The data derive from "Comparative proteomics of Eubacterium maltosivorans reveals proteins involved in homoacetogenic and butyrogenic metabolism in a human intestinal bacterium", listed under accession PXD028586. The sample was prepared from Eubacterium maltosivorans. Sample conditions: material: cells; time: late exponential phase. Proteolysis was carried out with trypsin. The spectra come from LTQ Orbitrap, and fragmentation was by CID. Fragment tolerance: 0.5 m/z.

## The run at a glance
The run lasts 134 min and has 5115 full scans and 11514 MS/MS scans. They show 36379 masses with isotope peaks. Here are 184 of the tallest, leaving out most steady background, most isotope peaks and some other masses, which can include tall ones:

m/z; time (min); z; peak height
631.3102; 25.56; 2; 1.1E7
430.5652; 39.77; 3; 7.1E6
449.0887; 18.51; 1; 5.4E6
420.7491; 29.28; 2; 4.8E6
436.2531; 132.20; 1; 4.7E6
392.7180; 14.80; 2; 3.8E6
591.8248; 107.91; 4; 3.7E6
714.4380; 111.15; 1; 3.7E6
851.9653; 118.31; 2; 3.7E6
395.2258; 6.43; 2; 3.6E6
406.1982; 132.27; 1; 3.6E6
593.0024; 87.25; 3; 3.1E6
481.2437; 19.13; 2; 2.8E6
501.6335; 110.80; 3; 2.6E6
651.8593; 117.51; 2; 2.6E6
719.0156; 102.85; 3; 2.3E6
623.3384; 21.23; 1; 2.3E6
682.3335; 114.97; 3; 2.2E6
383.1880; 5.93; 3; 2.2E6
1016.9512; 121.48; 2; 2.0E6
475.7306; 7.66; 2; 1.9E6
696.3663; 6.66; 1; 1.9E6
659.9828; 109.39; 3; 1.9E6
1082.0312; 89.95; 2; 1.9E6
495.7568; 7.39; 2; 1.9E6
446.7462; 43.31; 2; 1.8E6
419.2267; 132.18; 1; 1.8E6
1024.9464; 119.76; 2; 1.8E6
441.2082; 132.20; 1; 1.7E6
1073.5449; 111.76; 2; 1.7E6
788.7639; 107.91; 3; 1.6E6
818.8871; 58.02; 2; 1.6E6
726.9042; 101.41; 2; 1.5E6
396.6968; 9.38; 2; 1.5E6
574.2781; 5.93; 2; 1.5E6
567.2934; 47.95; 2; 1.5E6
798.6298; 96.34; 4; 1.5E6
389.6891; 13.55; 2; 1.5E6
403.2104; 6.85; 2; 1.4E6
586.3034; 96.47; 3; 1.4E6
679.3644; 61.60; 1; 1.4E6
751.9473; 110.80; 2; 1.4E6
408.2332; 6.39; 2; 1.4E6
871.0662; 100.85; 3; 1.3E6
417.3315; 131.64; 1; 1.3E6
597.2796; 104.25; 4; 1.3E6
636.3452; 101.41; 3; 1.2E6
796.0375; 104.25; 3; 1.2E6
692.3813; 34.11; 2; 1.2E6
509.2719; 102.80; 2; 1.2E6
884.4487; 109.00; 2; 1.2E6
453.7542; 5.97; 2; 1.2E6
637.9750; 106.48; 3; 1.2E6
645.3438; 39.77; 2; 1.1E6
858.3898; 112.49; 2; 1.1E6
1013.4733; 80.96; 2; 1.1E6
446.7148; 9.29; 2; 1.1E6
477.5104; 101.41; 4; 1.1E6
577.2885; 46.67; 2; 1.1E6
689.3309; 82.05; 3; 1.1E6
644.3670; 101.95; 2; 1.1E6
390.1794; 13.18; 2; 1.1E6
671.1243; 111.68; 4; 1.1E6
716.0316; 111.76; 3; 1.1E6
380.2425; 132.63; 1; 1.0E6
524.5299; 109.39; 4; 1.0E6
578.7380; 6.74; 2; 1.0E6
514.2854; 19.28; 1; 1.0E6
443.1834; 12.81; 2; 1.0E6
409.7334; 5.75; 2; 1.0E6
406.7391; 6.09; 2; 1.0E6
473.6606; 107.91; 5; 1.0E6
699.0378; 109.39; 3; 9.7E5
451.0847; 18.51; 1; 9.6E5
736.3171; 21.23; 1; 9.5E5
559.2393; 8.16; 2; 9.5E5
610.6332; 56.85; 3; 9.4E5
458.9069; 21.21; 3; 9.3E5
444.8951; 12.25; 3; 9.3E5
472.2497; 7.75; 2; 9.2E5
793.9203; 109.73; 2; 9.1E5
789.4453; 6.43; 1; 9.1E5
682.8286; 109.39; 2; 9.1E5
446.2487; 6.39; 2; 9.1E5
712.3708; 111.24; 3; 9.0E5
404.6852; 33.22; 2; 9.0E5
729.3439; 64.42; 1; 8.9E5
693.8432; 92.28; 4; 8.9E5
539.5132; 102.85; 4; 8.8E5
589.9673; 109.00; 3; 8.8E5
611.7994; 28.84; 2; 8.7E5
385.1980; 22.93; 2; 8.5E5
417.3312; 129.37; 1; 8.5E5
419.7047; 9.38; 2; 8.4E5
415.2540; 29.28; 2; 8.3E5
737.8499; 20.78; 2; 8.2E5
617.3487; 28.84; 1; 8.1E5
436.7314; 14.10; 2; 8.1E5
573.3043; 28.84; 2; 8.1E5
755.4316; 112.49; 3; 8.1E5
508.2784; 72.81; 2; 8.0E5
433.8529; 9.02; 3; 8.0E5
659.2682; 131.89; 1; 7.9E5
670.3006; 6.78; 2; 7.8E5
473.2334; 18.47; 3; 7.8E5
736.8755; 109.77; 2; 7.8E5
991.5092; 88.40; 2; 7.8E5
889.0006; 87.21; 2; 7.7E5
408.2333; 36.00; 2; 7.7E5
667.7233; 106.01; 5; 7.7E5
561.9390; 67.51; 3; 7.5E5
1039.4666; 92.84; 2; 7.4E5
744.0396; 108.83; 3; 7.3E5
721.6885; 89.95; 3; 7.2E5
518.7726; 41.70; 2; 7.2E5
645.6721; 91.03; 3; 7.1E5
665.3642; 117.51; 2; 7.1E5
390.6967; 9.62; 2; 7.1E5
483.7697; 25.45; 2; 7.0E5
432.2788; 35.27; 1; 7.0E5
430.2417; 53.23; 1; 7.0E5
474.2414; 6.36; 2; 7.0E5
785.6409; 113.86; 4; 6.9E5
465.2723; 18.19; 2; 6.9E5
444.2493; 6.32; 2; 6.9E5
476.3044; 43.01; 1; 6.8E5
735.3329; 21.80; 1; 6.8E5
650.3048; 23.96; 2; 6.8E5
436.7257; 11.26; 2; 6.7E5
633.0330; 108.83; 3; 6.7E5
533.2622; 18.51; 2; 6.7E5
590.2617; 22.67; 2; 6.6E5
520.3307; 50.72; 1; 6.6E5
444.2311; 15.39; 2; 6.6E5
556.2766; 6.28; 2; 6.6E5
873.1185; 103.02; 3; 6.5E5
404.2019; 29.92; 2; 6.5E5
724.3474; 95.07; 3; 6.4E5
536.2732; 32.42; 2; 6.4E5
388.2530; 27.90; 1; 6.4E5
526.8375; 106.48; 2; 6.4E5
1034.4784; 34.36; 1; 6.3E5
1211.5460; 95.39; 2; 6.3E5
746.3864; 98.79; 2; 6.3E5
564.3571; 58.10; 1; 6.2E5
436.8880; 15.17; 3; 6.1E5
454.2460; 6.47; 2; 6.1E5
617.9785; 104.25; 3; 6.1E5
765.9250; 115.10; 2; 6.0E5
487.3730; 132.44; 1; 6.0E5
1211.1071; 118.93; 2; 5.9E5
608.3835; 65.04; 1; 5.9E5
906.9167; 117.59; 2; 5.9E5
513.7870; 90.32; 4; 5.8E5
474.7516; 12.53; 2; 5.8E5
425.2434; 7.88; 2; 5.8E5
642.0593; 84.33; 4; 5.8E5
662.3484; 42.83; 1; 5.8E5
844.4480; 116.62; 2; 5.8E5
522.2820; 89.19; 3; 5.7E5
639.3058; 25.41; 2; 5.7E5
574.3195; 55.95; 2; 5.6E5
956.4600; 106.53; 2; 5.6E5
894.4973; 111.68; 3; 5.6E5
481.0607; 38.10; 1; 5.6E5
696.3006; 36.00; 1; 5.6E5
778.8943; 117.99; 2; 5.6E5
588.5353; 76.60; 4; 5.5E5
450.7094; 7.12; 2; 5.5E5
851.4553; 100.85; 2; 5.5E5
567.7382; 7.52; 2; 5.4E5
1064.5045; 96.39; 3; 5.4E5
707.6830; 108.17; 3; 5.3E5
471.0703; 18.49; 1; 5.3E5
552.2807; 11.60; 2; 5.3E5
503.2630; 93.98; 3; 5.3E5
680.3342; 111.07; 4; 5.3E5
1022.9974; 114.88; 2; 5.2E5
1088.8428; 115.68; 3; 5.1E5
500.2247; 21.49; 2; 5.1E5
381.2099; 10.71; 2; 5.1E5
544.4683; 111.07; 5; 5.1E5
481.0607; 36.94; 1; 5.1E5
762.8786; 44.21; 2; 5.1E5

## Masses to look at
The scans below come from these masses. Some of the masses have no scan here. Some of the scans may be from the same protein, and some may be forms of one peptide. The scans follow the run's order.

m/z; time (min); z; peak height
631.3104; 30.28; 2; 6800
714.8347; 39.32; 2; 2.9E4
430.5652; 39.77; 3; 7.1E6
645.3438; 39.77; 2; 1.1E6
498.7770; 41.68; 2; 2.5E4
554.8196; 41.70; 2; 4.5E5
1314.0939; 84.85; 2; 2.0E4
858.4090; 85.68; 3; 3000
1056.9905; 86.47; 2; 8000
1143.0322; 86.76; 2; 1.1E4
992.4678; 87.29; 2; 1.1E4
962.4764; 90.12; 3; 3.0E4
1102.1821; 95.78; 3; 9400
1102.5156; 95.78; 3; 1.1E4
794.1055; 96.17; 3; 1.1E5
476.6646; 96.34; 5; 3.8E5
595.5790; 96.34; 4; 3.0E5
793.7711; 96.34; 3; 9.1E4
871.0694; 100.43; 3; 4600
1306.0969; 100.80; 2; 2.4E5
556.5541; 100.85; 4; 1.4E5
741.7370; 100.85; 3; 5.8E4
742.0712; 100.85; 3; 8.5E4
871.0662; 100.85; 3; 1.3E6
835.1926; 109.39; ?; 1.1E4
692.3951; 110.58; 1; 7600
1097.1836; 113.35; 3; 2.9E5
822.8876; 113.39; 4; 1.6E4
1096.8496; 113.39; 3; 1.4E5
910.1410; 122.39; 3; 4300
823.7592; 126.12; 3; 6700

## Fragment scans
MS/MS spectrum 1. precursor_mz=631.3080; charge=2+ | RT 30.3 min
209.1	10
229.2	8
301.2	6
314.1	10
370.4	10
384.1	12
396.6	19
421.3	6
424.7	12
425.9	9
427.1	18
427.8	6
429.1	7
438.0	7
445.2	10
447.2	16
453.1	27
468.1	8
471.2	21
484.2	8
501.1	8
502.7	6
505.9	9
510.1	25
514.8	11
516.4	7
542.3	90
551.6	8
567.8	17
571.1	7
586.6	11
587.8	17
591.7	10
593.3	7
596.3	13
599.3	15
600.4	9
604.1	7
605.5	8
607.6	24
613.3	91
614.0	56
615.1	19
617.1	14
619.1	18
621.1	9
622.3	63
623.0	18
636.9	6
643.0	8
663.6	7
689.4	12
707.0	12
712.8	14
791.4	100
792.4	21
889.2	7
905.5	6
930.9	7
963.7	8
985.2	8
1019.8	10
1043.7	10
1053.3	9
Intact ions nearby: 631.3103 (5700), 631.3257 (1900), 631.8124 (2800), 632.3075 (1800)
Hits:
* EIGGNPSPYTAR - 0.98
Peaks accounted for: 229.2 = y2-NH3+, 453.1 = b5-H2O+, 471.2 = b5+, 510.1 = y4+, 622.3 = precursor-H2O++, 791.4 = y7+, 792.4 = y7+ isotope, 905.5 = y8+

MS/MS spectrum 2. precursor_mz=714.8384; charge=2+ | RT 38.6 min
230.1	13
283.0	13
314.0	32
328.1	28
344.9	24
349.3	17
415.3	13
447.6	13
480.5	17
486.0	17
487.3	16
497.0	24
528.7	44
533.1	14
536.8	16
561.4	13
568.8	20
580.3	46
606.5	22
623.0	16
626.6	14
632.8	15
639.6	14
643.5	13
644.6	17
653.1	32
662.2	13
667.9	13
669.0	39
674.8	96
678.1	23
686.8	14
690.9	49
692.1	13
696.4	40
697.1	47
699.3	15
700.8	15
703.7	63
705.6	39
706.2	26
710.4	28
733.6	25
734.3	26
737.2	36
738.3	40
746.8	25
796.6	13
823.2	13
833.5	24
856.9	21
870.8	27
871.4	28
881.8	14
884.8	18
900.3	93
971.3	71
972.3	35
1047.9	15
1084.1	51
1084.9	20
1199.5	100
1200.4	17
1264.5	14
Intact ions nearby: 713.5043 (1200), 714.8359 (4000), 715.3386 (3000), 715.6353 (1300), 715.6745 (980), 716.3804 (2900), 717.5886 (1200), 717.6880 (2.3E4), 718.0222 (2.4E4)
Hits:
* TQDIAYMQETTK - 0.99
Peaks accounted for: 230.1 = b2+, 328.1 = b3-NH3+, 344.9 = b3+, 486.0 = y8++, 705.6 = precursor-H2O++, 737.2 = y6+, 823.2 = b7+, 900.3 = y7+, 971.3 = y8+, 972.3 = y8+ isotope, 1199.5 = y10+, 1200.4 = y10+ isotope, 1264.5 = b11-H2O+

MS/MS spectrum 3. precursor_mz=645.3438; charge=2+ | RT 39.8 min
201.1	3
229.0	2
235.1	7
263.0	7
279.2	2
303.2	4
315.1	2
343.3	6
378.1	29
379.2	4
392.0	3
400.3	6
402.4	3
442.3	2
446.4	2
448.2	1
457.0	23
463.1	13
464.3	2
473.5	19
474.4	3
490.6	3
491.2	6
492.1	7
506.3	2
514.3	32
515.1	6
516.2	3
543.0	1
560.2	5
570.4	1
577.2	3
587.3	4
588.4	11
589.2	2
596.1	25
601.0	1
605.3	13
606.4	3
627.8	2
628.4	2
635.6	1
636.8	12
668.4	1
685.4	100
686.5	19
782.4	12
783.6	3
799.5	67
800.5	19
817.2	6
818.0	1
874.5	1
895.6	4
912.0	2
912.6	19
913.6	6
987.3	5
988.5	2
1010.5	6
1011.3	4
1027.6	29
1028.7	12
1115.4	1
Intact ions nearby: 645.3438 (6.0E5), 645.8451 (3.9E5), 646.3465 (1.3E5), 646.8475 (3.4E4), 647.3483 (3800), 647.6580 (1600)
Hits:
* VYDINPDAVKR - 0.99
Peaks accounted for: 235.1 = a2+, 263.0 = b2+, 303.2 = y2+, 343.3 = y6++, 378.1 = b3+, 379.2 = b3+ isotope, 400.3 = y7++, 402.4 = y3+, 457.0 = y8++, 473.5 = y4+, 474.4 = y4+ isotope, 491.2 = b4+, 514.3 = y9++, 570.4 = y5-H2O+, 587.3 = b5-H2O+, 588.4 = y5+, 589.2 = y5+ isotope, 596.1 = y10++, 605.3 = b5+, 606.4 = b5+ isotope, 685.4 = y6+, 686.5 = y6+ isotope, 782.4 = y7-NH3+, 799.5 = y7+, 800.5 = y7+ isotope, 817.2 = b7+, 895.6 = y8-NH3+, 912.6 = y8+, 913.6 = y8+ isotope, 1010.5 = y9-NH3+, 1011.3 = y9-NH3+ isotope, 1027.6 = y9+, 1028.7 = y9+ isotope

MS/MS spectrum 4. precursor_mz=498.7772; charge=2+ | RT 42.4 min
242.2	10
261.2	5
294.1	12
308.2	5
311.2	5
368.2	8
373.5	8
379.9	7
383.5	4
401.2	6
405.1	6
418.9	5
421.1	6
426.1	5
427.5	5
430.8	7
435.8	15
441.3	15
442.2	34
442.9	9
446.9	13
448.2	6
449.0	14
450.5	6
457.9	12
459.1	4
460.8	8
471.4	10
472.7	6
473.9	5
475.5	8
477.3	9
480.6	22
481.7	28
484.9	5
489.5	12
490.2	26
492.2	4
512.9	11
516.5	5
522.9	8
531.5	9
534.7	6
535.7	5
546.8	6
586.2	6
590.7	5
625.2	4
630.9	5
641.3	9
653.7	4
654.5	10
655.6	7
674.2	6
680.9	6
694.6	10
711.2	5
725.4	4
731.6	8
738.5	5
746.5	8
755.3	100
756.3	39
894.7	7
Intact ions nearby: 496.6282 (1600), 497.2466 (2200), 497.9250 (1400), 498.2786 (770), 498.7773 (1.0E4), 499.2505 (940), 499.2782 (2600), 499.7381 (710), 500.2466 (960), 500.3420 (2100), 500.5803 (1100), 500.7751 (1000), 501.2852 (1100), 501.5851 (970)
Hits:
* LKNEAFFK - 0.99
Peaks accounted for: 242.2 = b2+, 294.1 = y2+, 441.3 = y3+, 442.2 = y7++, 641.3 = y5+, 755.3 = y6+, 756.3 = y6+ isotope

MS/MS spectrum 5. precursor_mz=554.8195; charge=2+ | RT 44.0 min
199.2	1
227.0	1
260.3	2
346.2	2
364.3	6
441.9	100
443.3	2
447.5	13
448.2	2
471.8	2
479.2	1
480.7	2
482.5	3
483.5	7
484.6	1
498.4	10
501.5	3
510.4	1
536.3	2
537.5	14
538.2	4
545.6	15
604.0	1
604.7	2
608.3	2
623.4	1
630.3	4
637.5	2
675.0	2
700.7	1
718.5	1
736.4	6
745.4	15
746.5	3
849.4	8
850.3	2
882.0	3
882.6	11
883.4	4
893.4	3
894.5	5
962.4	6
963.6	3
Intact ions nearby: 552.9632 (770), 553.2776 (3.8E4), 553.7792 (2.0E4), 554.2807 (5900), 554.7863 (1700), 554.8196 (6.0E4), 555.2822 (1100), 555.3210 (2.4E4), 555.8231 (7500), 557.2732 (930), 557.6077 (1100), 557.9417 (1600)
Hits:
* LLHDEGAILK - 0.99
Peaks accounted for: 260.3 = y2+, 346.2 = b3-H2O+, 441.9 = y8++, 498.4 = y9++, 545.6 = precursor-H2O++, 608.3 = b5+, 630.3 = y6+, 736.4 = b7+, 745.4 = y7+, 746.5 = y7+ isotope, 849.4 = b8+, 850.3 = b8+ isotope, 882.6 = y8+, 883.4 = y8+ isotope, 962.4 = b9+, 963.6 = b9+ isotope

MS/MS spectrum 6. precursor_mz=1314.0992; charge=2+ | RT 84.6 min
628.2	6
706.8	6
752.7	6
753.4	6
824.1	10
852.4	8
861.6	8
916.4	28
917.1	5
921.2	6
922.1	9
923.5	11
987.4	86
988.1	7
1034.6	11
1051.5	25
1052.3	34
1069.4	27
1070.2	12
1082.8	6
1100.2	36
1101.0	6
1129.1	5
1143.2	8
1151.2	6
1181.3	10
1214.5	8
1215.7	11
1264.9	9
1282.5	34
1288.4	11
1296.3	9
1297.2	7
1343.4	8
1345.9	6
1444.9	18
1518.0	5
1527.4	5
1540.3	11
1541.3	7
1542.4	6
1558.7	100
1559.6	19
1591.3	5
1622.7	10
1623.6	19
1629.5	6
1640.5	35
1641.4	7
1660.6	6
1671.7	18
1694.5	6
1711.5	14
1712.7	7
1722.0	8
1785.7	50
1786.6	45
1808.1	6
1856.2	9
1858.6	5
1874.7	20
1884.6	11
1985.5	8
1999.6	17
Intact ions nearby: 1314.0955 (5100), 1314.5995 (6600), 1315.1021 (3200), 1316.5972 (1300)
Hits:
* YYTAEDVNINTQDIAYM[Oxidation]QETTK - 0.99
Peaks accounted for: 628.2 = b5+, 753.4 = y6+, 824.1 = b7-H2O+, 916.4 = y7+, 987.4 = y8+, 1051.5 = b9-H2O+, 1052.3 = b9-NH3+, 1069.4 = b9+, 1070.2 = b9+ isotope, 1100.2 = y9+, 1151.2 = y20++, 1343.4 = y11+, 1527.4 = b13+, 1558.7 = y13+, 1559.6 = y13+ isotope, 1622.7 = b14-H2O+, 1623.6 = b14-NH3+, 1640.5 = b14+, 1641.4 = b14+ isotope, 1671.7 = y14+, 1694.5 = b15-NH3+, 1711.5 = b15+, 1712.7 = b15+ isotope, 1785.7 = y15+, 1786.6 = y15+ isotope, 1874.7 = b16+, 1884.6 = y16+, 1999.6 = y17+

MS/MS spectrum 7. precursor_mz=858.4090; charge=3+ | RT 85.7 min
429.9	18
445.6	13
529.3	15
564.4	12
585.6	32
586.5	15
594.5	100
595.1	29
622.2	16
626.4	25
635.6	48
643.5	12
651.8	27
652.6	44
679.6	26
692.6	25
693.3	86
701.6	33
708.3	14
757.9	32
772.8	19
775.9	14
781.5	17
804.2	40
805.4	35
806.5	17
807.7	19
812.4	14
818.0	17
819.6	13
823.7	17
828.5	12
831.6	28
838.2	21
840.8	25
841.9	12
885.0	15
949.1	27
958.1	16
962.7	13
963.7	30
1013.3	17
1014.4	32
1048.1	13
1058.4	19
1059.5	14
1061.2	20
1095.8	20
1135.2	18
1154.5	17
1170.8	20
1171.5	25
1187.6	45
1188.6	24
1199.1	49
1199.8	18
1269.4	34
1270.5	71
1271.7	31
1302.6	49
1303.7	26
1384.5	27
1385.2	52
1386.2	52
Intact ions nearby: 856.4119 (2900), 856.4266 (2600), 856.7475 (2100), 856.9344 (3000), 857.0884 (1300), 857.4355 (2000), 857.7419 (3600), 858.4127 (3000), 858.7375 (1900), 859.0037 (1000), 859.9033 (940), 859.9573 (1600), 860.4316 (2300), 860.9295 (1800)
Hits:
* CKIVGGCANNVLVDPQTGEELEER - 0.90
Peaks accounted for: 529.3 = y4-NH3+, 594.5 = y10++, 651.8 = y11++, 701.6 = y12++, 757.9 = y13++, 804.2 = y6+, 807.7 = y14++, 828.5 = b9-H2O+, 1014.4 = b20++, 1171.5 = y22++, 1187.6 = y10+, 1188.6 = y10+ isotope, 1302.6 = y11+, 1303.7 = y11+ isotope

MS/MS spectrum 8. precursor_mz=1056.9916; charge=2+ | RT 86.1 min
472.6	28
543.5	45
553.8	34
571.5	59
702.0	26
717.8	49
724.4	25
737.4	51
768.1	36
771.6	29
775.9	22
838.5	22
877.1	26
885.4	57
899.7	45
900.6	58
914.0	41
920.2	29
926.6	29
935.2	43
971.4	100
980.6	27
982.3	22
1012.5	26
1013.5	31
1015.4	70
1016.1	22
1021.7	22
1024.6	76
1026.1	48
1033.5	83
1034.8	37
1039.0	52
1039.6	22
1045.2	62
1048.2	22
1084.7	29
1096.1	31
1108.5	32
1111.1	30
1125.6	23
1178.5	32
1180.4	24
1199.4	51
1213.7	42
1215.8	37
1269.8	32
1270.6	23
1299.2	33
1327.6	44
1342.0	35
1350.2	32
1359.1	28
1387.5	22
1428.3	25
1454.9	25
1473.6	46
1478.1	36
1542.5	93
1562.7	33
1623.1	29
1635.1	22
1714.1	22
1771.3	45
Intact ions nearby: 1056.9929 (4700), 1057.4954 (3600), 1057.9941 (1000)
Compared with scan 2, this peptide measures about 684.31 Da heavier. Shared peaks include scan 2's y6+, y7+, y8+ and y10+.
Hits:
* EDVNINTQDIAYMQETTK - 0.99
Peaks accounted for: 571.5 = b5+, 737.4 = y6+, 885.4 = y15++, 900.6 = y7+, 935.2 = y16++, 971.4 = y8+, 1012.5 = b9-NH3+, 1048.2 = precursor-H2O++, 1084.7 = y9+, 1125.6 = b10-NH3+, 1199.4 = y10+, 1213.7 = b11+, 1327.6 = y11+, 1542.5 = y13+

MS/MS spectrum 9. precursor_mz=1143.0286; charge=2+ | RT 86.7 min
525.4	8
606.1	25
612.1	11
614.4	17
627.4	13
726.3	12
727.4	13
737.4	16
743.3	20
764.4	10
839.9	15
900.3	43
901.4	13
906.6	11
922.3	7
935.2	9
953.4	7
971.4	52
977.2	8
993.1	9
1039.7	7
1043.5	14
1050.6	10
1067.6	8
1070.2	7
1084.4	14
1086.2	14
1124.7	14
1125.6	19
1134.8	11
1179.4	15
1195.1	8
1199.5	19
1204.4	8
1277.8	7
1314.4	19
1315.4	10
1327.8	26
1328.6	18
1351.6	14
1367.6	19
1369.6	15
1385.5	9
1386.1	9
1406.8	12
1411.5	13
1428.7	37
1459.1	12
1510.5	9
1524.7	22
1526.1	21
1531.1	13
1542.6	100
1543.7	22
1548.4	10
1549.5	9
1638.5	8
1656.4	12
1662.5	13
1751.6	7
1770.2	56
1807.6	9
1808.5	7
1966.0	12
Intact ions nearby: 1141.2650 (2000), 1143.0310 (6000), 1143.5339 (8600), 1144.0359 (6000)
Relative to scan 8, the neutral mass is about 172.07 Da heavier. The peaks in common include that scan's y6+, y7+, y8+, y9+, y10+, y11+ and y13+. Moved by the same mass: that scan's b5+ to 743.3 (b7+ here), b11+ to 1385.5 (b13+ here).
Hits:
* TAEDVNINTQDIAYMQETTK - 0.99
Peaks accounted for: 606.1 = y5+, 612.1 = b6-H2O+, 726.3 = b7-NH3+, 737.4 = y6+, 743.3 = b7+, 900.3 = y7+, 901.4 = y7+ isotope, 953.4 = y8-H2O+, 971.4 = y8+, 1084.4 = y9+, 1199.5 = y10+, 1314.4 = b12+, 1315.4 = b12+ isotope, 1327.8 = y11+, 1367.6 = b13-H2O+, 1385.5 = b13+, 1428.7 = y12+, 1524.7 = y13-H2O+, 1542.6 = y13+, 1543.7 = y13+ isotope, 1751.6 = y15-H2O+, 1770.2 = y15+, 1807.6 = b16+, 1808.5 = b16+ isotope

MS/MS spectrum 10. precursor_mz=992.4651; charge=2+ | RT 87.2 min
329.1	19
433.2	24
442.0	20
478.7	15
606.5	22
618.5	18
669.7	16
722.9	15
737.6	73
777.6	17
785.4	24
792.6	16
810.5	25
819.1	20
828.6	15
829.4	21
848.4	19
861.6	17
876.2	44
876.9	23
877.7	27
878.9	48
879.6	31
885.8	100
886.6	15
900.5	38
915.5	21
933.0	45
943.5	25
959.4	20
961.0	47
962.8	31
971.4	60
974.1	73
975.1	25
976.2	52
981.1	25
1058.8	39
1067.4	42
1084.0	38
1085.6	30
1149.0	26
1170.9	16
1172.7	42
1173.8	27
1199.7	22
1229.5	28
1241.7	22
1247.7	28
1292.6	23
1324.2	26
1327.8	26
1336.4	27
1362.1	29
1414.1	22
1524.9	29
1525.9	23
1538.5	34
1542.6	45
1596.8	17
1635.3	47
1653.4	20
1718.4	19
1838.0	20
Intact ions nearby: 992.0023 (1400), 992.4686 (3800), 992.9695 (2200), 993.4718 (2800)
Compared with scan 8, the neutral mass is about 129.05 Da lighter. The peaks in common include that scan's y6+, y8+, y10+, y11+, y13+ and y15++.
Hits:
* DVNINTQDIAYMQETTK - 0.99
Peaks accounted for: 329.1 = b3+, 606.5 = y5+, 737.6 = y6+, 785.4 = b7+, 828.6 = y14++, 885.8 = y15++, 900.5 = y7+ or b8+, 971.4 = y8+, 1199.7 = y10+, 1247.7 = b11+, 1327.8 = y11+, 1524.9 = y13-H2O+, 1525.9 = y13-H2O+ isotope, 1542.6 = y13+, 1838.0 = b16+

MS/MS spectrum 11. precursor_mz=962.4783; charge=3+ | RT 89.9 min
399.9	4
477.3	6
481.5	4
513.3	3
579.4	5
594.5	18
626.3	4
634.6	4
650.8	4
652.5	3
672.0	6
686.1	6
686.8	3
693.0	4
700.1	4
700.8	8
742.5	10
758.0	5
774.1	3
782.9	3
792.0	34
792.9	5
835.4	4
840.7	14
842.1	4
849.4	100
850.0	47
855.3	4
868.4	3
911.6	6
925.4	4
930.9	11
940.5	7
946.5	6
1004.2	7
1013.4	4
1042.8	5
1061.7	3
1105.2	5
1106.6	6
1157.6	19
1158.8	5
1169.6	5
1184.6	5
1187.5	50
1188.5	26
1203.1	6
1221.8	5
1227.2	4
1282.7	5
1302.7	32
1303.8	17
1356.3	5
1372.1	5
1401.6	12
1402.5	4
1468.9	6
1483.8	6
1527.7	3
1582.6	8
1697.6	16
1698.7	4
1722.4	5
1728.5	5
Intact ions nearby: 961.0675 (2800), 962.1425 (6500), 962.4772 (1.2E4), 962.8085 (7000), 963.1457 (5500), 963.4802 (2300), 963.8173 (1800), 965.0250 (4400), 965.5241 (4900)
Compared with scan 7, this peptide measures about 312.21 Da heavier. Recurring here: that scan's y10+, y10++, y11+ and y13++.
Hits:
* ALKCKIVGGCANNVLVDPQTGEELEER - 0.90
Peaks accounted for: 594.5 = y10++, 758.0 = y13++, 792.0 = b16++, 840.7 = b17-H2O++, 850.0 = b17++, 1169.6 = y10-H2O+, 1187.5 = y10+, 1188.5 = y10+ isotope, 1302.7 = y11+, 1303.8 = y11+ isotope, 1356.3 = b26++, 1401.6 = y12+, 1402.5 = y12+ isotope

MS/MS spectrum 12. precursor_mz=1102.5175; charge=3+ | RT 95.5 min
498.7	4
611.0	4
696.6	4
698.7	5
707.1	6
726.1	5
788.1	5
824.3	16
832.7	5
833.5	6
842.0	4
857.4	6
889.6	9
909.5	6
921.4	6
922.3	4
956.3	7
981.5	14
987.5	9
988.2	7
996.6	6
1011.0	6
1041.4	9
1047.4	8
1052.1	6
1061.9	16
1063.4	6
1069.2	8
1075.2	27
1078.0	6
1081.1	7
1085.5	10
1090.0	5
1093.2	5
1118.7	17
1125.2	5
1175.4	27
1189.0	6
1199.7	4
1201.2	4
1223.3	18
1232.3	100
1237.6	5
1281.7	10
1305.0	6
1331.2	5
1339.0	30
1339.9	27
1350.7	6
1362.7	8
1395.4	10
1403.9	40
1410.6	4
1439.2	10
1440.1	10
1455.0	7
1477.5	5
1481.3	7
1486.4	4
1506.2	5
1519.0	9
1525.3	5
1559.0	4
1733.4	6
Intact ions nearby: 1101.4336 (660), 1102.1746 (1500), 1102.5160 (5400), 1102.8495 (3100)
Hits:
* YYTAEDVNINTQDIAYM[Oxidation]QETTKYVTGTR picked at isotope +1 - 0.98
Peaks accounted for: 696.6 = y6+, 824.3 = y7+ or b7-H2O+, 889.6 = y15++, 956.3 = b8+, 1011.0 = y17++, 1041.4 = a9+, 1061.9 = y18++, 1118.7 = y19++, 1175.4 = y20++, 1223.3 = y21-H2O++, 1232.3 = y21++, 1281.7 = y22++, 1305.0 = b22++, 1339.0 = y23++, 1403.9 = y24++, 1439.2 = y25++

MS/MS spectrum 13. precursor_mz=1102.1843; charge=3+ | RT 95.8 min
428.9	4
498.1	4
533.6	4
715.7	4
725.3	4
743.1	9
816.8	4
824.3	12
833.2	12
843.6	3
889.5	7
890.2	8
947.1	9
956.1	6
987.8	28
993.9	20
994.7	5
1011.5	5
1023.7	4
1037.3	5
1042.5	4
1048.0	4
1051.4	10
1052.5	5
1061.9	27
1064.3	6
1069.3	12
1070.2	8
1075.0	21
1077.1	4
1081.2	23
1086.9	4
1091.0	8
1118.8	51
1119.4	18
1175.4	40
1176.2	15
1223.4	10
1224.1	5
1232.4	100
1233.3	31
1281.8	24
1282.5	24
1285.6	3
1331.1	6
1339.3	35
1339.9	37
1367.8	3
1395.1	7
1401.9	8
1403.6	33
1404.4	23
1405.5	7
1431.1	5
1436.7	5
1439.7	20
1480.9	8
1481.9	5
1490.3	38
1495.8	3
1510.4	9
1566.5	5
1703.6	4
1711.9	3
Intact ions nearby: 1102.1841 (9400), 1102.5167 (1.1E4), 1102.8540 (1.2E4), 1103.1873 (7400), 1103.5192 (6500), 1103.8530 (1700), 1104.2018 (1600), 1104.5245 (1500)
Hits:
* YYTAEDVNINTQDIAYM[Oxidation]QETTKYVTGTR - 0.99
Peaks accounted for: 725.3 = b6-H2O+, 743.1 = b6+, 824.3 = y7+ or b7-H2O+, 833.2 = y14++, 889.5 = y15++, 947.1 = y16++, 987.8 = y26-H2O+++ or y26-NH3+++, 993.9 = y26+++, 1048.0 = y27+++, 1051.4 = b9-H2O+, 1061.9 = y18++, 1069.3 = b9+, 1070.2 = b9+ isotope, 1118.8 = y19++, 1175.4 = y20++, 1223.4 = y21-H2O++ or y21-NH3++, 1232.4 = y21++, 1281.8 = y22++, 1339.3 = y23++, 1403.6 = y24++, 1480.9 = y26-H2O++, 1711.9 = b15+

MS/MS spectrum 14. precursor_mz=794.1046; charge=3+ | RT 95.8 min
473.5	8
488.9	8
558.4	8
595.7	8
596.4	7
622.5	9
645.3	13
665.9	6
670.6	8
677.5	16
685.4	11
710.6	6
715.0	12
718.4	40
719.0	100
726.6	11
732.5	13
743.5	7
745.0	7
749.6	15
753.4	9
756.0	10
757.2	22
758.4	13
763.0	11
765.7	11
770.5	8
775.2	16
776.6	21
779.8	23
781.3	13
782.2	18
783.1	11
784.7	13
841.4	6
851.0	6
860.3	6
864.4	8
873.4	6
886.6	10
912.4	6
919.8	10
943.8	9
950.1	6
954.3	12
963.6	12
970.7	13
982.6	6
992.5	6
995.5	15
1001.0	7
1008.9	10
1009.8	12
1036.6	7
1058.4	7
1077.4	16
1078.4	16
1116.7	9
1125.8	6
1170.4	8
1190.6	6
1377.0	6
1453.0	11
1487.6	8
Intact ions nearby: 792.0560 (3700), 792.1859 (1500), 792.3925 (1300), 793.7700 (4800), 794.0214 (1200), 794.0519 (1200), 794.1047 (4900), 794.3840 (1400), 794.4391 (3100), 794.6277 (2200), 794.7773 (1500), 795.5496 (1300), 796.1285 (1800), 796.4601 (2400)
Hits:
* LLHDEGAILKVYDINPDAVKR picked at isotope +1 - 0.85
Peaks accounted for: 595.7 = b11++ or y10++, 645.3 = y11++, 685.4 = y6+, 718.4 = b7-H2O+ or y19+++, 886.6 = y16++, 912.4 = y8+, 954.3 = b17++, 1008.9 = y18++, 1077.4 = y19++, 1190.6 = y10+

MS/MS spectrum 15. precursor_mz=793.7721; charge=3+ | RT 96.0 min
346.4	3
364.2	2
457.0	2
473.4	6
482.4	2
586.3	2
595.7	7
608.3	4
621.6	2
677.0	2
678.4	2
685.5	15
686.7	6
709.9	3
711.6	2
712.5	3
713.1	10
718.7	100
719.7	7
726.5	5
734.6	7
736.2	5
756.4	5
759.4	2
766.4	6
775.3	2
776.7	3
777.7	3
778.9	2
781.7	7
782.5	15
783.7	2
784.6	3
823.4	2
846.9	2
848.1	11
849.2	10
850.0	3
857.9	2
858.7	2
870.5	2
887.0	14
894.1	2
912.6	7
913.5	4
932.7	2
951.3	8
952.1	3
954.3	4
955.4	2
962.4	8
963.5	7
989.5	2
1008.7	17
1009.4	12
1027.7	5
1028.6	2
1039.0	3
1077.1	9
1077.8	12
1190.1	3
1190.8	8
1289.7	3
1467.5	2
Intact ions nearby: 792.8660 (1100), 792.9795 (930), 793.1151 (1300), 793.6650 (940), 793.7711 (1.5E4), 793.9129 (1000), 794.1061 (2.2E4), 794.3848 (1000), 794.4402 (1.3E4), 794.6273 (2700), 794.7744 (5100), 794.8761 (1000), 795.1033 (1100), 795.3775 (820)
Against scan 3, the neutral mass is about 1089.62 Da heavier. Shared peaks include scan 3's y6+, y8+ and y9+.
Hits:
* LLHDEGAILKVYDINPDAVKR - 0.99
Peaks accounted for: 364.2 = b3+, 608.3 = b5+, 677.0 = b12++, 685.5 = y6+, 718.7 = y19+++, 734.6 = b13++, 848.1 = b15++, 887.0 = y16++, 912.6 = y8+, 913.5 = y8+ isotope, 951.3 = y17++, 954.3 = b17++, 962.4 = b9+, 1008.7 = y18++, 1009.4 = y9-H2O+, 1027.7 = y9+, 1028.6 = y9+ isotope, 1039.0 = b19++, 1077.1 = y19++, 1190.8 = y10+, 1289.7 = y11+

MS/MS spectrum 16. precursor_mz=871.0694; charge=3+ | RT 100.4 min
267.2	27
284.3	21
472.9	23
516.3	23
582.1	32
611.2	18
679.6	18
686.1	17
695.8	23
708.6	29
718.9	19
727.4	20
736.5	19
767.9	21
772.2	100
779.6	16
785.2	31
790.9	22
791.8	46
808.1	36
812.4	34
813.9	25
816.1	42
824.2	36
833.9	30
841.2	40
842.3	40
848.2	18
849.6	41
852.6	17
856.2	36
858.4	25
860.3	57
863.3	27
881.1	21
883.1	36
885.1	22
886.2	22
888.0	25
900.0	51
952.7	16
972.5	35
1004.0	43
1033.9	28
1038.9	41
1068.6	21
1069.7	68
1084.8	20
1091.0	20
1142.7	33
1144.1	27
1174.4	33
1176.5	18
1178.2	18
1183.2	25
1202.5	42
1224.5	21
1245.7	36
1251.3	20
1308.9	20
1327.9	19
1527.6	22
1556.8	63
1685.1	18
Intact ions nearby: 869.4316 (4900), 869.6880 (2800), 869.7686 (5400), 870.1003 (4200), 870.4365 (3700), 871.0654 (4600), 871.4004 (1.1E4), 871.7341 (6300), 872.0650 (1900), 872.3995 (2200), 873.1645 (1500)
Hits:
* YYTAEDVNINTQDIAYMQETTK - 0.90
Peaks accounted for: 772.2 = y13++, 824.2 = b7-H2O+, 842.3 = b7+, 856.2 = b15++, 1142.7 = y20++, 1224.5 = y21++, 1527.6 = b13+

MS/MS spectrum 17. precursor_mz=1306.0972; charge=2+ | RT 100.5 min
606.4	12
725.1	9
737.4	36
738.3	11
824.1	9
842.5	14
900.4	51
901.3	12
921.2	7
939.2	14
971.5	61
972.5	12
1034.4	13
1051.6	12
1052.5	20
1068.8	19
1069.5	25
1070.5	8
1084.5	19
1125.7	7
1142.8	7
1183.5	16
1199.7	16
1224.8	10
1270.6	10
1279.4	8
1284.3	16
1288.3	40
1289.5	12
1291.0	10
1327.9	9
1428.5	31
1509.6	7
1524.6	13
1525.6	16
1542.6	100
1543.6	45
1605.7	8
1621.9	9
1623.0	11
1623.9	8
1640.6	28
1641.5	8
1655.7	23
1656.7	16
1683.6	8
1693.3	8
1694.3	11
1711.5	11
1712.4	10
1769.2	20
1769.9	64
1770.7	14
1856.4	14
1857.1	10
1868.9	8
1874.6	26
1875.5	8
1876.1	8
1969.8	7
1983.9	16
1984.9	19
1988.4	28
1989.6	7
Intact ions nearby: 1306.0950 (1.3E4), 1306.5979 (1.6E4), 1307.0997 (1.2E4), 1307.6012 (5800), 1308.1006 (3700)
The same neutral mass as scan 16, in a different charge state and at about the same time. Recurring here: that scan's b7+, y20++ and y21++.
Hits:
* YYTAEDVNINTQDIAYMQETTK - 0.99
Peaks accounted for: 606.4 = y5+, 725.1 = b6-H2O+, 737.4 = y6+, 738.3 = y6+ isotope, 824.1 = b7-H2O+, 842.5 = b7+, 900.4 = y7+, 901.3 = y7+ isotope, 939.2 = b8-NH3+, 971.5 = y8+, 972.5 = y8+ isotope, 1051.6 = b9-H2O+, 1052.5 = b9-NH3+, 1069.5 = b9+, 1070.5 = b9+ isotope, 1084.5 = y9+, 1142.8 = y20++, 1183.5 = b10+, 1199.7 = y10+, 1224.8 = y21++, 1428.5 = y12+, 1509.6 = b13-H2O+, 1524.6 = y13-H2O+, 1525.6 = y13-NH3+, 1542.6 = y13+, 1543.6 = y13+ isotope, 1640.6 = b14+, 1641.5 = b14+ isotope, 1655.7 = y14+, 1656.7 = y14+ isotope, 1769.9 = y15+, 1770.7 = y15+ isotope, 1868.9 = y16+, 1874.6 = b16+, 1875.5 = b16+ isotope, 1983.9 = y17+, 1984.9 = y17+ isotope

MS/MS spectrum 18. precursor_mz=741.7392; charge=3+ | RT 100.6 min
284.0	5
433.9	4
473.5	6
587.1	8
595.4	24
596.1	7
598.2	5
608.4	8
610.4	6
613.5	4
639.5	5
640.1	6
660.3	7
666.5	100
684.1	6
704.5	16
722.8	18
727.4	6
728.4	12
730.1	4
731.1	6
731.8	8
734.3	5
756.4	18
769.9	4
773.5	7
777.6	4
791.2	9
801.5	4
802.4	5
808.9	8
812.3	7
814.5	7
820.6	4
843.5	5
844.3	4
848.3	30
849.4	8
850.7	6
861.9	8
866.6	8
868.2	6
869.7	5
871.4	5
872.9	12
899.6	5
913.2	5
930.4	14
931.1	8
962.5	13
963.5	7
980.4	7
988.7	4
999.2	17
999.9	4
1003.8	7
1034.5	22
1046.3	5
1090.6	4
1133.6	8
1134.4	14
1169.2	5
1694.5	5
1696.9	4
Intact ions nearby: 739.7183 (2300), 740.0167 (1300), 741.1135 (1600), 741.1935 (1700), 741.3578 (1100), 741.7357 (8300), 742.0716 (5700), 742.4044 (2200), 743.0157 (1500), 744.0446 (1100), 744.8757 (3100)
Against scan 15, this peptide measures about 156.10 Da lighter. Shared peaks include that scan's b5+, b9+ and b15++. Shifted by that mass, divided by the ion's charge: that scan's y8+ to 756.4 (y7+ here), y9+ to 871.4 (y8+ here), y10+ to 1034.5 (y9+ here), y11+ to 1133.6 (y10+ here), y16++ to 808.9 (y15++ here).
Hits:
* LLHDEGAILKVYDINPDAVK - 0.99
Peaks accounted for: 595.4 = b11++, 608.4 = b5+, 666.5 = y18+++, 704.5 = y19+++, 756.4 = y7+, 791.2 = b14++, 808.9 = y15++, 848.3 = b15++, 871.4 = y8+, 872.9 = y16++, 930.4 = y17++, 962.5 = b9+, 963.5 = b9+ isotope, 999.2 = y18++, 1034.5 = y9+, 1090.6 = b10+, 1133.6 = y10+

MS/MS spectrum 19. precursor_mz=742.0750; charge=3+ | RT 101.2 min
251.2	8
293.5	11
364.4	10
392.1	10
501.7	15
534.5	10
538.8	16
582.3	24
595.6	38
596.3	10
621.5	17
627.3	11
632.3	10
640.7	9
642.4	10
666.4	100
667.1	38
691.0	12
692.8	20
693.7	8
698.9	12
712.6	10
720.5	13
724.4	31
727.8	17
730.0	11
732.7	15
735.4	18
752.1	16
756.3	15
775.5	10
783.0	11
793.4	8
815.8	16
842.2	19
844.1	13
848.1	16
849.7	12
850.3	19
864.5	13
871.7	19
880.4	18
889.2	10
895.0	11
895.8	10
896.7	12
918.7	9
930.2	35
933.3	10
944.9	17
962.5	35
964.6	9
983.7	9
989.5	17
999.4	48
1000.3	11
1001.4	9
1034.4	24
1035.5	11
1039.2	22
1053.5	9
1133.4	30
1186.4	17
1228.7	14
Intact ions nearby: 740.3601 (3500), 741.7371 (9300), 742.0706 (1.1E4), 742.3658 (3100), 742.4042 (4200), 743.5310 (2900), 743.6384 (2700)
Hits:
* LLHDEGAILKVYDINPDAVK picked at isotope +1 - 0.99
Peaks accounted for: 364.4 = b10+++ or b3+, 595.6 = b11++, 666.4 = y18+++, 756.3 = y7+, 848.1 = b15++, 896.7 = b16++, 930.2 = y17++, 962.5 = b9+, 989.5 = b18++, 999.4 = y18++, 1034.4 = y9+, 1035.5 = y9+ isotope, 1039.2 = b19++, 1133.4 = y10+

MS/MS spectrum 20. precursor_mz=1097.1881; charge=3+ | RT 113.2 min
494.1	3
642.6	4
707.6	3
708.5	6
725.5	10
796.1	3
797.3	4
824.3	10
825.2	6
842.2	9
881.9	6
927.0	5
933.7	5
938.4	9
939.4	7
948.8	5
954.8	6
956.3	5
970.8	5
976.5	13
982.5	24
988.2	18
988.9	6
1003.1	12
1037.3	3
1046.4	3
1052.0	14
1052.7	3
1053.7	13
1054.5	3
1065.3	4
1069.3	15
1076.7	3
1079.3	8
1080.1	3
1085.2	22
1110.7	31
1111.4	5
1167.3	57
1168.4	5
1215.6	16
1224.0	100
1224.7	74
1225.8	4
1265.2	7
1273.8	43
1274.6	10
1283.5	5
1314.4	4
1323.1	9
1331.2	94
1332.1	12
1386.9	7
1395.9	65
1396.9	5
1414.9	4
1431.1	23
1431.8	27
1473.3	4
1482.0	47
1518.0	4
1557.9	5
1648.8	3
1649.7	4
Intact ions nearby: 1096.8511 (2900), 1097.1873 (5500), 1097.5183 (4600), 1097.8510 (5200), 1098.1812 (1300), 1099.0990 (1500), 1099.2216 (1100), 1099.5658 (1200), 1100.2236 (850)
Hits:
* YYTAEDVNINTQDIAYMQETTKYVTGTR picked at isotope +1 - 0.98
Peaks accounted for: 824.3 = y7+, 825.2 = y7+ isotope, 842.2 = b7+, 938.4 = b16++ or b8-H2O+, 956.3 = b8+, 988.2 = y26+++, 1003.1 = y17++ or b17++, 1053.7 = y18++, 1069.3 = b9+, 1110.7 = y19++, 1167.3 = y20++, 1224.0 = y21++, 1273.8 = y22++, 1283.5 = y11+, 1331.2 = y23++, 1395.9 = y24++, 1431.1 = y25++, 1482.0 = y26++, 1557.9 = b27++, 1648.8 = y14+, 1649.7 = y14+ isotope

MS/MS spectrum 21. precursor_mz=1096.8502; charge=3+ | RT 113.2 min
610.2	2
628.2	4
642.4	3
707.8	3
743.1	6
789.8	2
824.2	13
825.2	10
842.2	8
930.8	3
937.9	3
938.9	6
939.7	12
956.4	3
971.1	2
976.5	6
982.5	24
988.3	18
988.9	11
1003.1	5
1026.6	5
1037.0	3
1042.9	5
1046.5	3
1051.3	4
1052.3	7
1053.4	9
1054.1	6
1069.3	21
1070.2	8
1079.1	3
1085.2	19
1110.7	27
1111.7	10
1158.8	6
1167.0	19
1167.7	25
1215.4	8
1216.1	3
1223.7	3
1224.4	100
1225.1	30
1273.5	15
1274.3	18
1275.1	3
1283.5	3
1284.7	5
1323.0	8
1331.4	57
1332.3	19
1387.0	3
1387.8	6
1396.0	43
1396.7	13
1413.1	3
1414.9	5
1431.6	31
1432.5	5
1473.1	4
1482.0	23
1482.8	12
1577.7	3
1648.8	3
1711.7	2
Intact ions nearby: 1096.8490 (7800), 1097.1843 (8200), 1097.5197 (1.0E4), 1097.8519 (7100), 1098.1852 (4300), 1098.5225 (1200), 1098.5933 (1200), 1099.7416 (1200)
Against scan 13, the neutral mass is about 16.00 Da lighter. Shared peaks include that scan's b6+, b9+ and b15+. Moved by the same mass, divided by the ion's charge: scan 13's y16++ to 938.9, y18++ to 1053.4, y19++ to 1110.7, y20++ to 1167.0, y21++ to 1224.4.
Hits:
* YYTAEDVNINTQDIAYMQETTKYVTGTR - 0.99
Peaks accounted for: 610.2 = b5-H2O+, 628.2 = b5+, 707.8 = y12++, 743.1 = b6+, 824.2 = y7+, 842.2 = b7+, 937.9 = b16++, 938.9 = y16++, 956.4 = b8+, 988.3 = y26+++, 1051.3 = b9-H2O+, 1052.3 = b9-NH3+, 1053.4 = y18++, 1069.3 = b9+, 1070.2 = b9+ isotope, 1110.7 = y19++, 1167.0 = y20++, 1215.4 = y21-NH3++ or y21-H2O++, 1224.4 = y21++, 1273.5 = y22++, 1283.5 = y11+, 1331.4 = y23++, 1396.0 = y24++, 1431.6 = y25++, 1482.0 = y26++, 1577.7 = y13+, 1711.7 = b15+

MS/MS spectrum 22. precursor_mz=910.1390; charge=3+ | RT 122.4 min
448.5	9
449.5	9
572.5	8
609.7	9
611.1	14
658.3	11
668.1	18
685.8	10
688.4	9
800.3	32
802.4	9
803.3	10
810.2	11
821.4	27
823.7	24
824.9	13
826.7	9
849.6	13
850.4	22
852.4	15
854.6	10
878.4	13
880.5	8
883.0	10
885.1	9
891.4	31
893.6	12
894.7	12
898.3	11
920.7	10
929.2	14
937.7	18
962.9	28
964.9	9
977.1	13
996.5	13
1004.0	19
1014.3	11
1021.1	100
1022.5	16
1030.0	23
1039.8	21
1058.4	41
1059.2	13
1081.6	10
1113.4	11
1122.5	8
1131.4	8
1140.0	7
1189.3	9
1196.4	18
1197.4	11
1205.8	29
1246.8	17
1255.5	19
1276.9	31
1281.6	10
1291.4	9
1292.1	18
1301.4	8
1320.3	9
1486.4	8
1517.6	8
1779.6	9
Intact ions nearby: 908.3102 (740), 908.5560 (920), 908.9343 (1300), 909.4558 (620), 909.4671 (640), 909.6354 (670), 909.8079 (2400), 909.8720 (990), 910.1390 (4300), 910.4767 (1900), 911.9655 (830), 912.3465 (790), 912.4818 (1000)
Hits:
* EKFGADTAEGLTVVVQGLGSVGYMVAK picked at isotope +2 - 0.80
* EKFGADTAEGLTVVVQ[Deamidated]GLGSVGYMVAK picked at isotope +1 - 0.05
Peaks accounted for (first sequence): 448.5 = y4+, 611.1 = b12++ or y5+, 668.1 = y6+, 802.4 = b8-H2O+, 803.3 = b8-NH3+, 823.7 = b16++, 854.6 = y8+, 1021.1 = b21-H2O++, 1030.0 = b21++, 1058.4 = b22++, 1081.6 = y11+, 1140.0 = b23++, 1205.8 = b24++, 1255.5 = b25++, 1301.4 = b13-H2O+, 1517.6 = b15+

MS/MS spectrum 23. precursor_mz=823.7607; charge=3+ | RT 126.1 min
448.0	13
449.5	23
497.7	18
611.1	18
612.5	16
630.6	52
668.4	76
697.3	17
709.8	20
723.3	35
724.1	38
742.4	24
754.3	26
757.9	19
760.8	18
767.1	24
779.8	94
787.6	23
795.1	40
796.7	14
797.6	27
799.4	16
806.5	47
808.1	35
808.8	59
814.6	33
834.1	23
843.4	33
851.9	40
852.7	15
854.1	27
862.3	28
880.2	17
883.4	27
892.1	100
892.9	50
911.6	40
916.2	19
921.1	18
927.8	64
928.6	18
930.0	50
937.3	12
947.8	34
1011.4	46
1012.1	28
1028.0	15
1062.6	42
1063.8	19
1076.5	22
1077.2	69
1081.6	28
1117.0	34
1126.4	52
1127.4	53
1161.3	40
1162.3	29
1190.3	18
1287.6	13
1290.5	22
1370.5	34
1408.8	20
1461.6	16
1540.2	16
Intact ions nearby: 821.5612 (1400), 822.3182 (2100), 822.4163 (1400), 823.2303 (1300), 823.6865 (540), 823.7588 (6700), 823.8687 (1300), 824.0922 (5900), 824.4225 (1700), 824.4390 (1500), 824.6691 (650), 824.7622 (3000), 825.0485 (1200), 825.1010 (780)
Hits:
* FGADTAEGLTVVVQGLGSVGYMVAK - 0.90
Peaks accounted for: 668.4 = y6+, 723.3 = b15++, 754.3 = y15++, 779.8 = b16++, 808.8 = b17++, 851.9 = b18++, 862.3 = b9+, 911.6 = y9+, 921.1 = b20-H2O++, 930.0 = b20++, 1011.4 = b21++, 1062.6 = b11+, 1077.2 = b22++, 1081.6 = y11+, 1126.4 = b23++

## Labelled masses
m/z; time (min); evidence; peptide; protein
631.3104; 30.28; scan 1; EIGGNPSPYTAR; Glu/Leu/Phe/Val dehydrogenase (A0A4P9CF56)
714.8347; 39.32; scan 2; TQDIAYMQETTK; Glu/Leu/Phe/Val dehydrogenase (A0A4P9CF56)
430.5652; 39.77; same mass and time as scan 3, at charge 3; VYDINPDAVKR; Glu/Leu/Phe/Val dehydrogenase (A0A4P9CF56)
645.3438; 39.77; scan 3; VYDINPDAVKR; Glu/Leu/Phe/Val dehydrogenase (A0A4P9CF56)
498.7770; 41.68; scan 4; LKNEAFFK; Glu/Leu/Phe/Val dehydrogenase (A0A4P9CF56)
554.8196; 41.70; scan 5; LLHDEGAILK; Glu/Leu/Phe/Val dehydrogenase (A0A4P9CF56)
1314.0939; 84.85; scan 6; YYTAEDVNINTQDIAYM[Oxidation]QETTK; Glu/Leu/Phe/Val dehydrogenase (A0A4P9CF56)
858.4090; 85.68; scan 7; CKIVGGCANNVLVDPQTGEELEER; Glu/Leu/Phe/Val dehydrogenase (A0A4P9CF56)
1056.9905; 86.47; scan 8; EDVNINTQDIAYMQETTK; Glu/Leu/Phe/Val dehydrogenase (A0A4P9CF56)
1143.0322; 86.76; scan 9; TAEDVNINTQDIAYMQETTK; Glu/Leu/Phe/Val dehydrogenase (A0A4P9CF56)
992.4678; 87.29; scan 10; DVNINTQDIAYMQETTK; Glu/Leu/Phe/Val dehydrogenase (A0A4P9CF56)
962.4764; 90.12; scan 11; ALKCKIVGGCANNVLVDPQTGEELEER; Glu/Leu/Phe/Val dehydrogenase (A0A4P9CF56)
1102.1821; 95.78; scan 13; YYTAEDVNINTQDIAYM[Oxidation]QETTKYVTGTR; Glu/Leu/Phe/Val dehydrogenase (A0A4P9CF56)
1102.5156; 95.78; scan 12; YYTAEDVNINTQDIAYM[Oxidation]QETTKYVTGTR picked at isotope +1; Glu/Leu/Phe/Val dehydrogenase (A0A4P9CF56)
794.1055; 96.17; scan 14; LLHDEGAILKVYDINPDAVKR picked at isotope +1; Glu/Leu/Phe/Val dehydrogenase (A0A4P9CF56)
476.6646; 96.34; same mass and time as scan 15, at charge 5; LLHDEGAILKVYDINPDAVKR; Glu/Leu/Phe/Val dehydrogenase (A0A4P9CF56)
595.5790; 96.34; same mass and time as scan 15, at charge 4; LLHDEGAILKVYDINPDAVKR; Glu/Leu/Phe/Val dehydrogenase (A0A4P9CF56)
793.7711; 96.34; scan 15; LLHDEGAILKVYDINPDAVKR; Glu/Leu/Phe/Val dehydrogenase (A0A4P9CF56)
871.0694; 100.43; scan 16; YYTAEDVNINTQDIAYMQETTK; Glu/Leu/Phe/Val dehydrogenase (A0A4P9CF56)
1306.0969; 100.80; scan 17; YYTAEDVNINTQDIAYMQETTK; Glu/Leu/Phe/Val dehydrogenase (A0A4P9CF56)
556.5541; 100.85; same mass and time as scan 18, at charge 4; LLHDEGAILKVYDINPDAVK; Glu/Leu/Phe/Val dehydrogenase (A0A4P9CF56)
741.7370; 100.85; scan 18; LLHDEGAILKVYDINPDAVK; Glu/Leu/Phe/Val dehydrogenase (A0A4P9CF56)
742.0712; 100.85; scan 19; LLHDEGAILKVYDINPDAVK picked at isotope +1; Glu/Leu/Phe/Val dehydrogenase (A0A4P9CF56)
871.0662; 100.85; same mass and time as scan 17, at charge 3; YYTAEDVNINTQDIAYMQETTK; Glu/Leu/Phe/Val dehydrogenase (A0A4P9CF56)
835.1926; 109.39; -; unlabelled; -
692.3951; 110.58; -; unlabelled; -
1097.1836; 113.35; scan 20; YYTAEDVNINTQDIAYMQETTKYVTGTR picked at isotope +1; Glu/Leu/Phe/Val dehydrogenase (A0A4P9CF56)
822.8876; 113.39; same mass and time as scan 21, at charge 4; YYTAEDVNINTQDIAYMQETTKYVTGTR; Glu/Leu/Phe/Val dehydrogenase (A0A4P9CF56)
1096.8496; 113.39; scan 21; YYTAEDVNINTQDIAYMQETTKYVTGTR; Glu/Leu/Phe/Val dehydrogenase (A0A4P9CF56)
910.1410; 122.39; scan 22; EKFGADTAEGLTVVVQGLGSVGYMVAK picked at isotope +2 (uncertain); Glu/Leu/Phe/Val dehydrogenase (A0A4P9CF56)
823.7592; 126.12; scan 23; FGADTAEGLTVVVQGLGSVGYMVAK; Glu/Leu/Phe/Val dehydrogenase (A0A4P9CF56)

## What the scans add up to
- Scans 1, 2, 3, 4, 5, 6, 7, 8, 9, 10, 11, 12, 13, 14, 15, 16, 17, 18, 19, 20, 21, 22 and 23: 16 peptides of Glu/Leu/Phe/Val dehydrogenase (CPZ25_019405, A0A4P9CF56). These scans cover residues 90-97, 110-149, 161-208 and 247-273 of its 347 residues.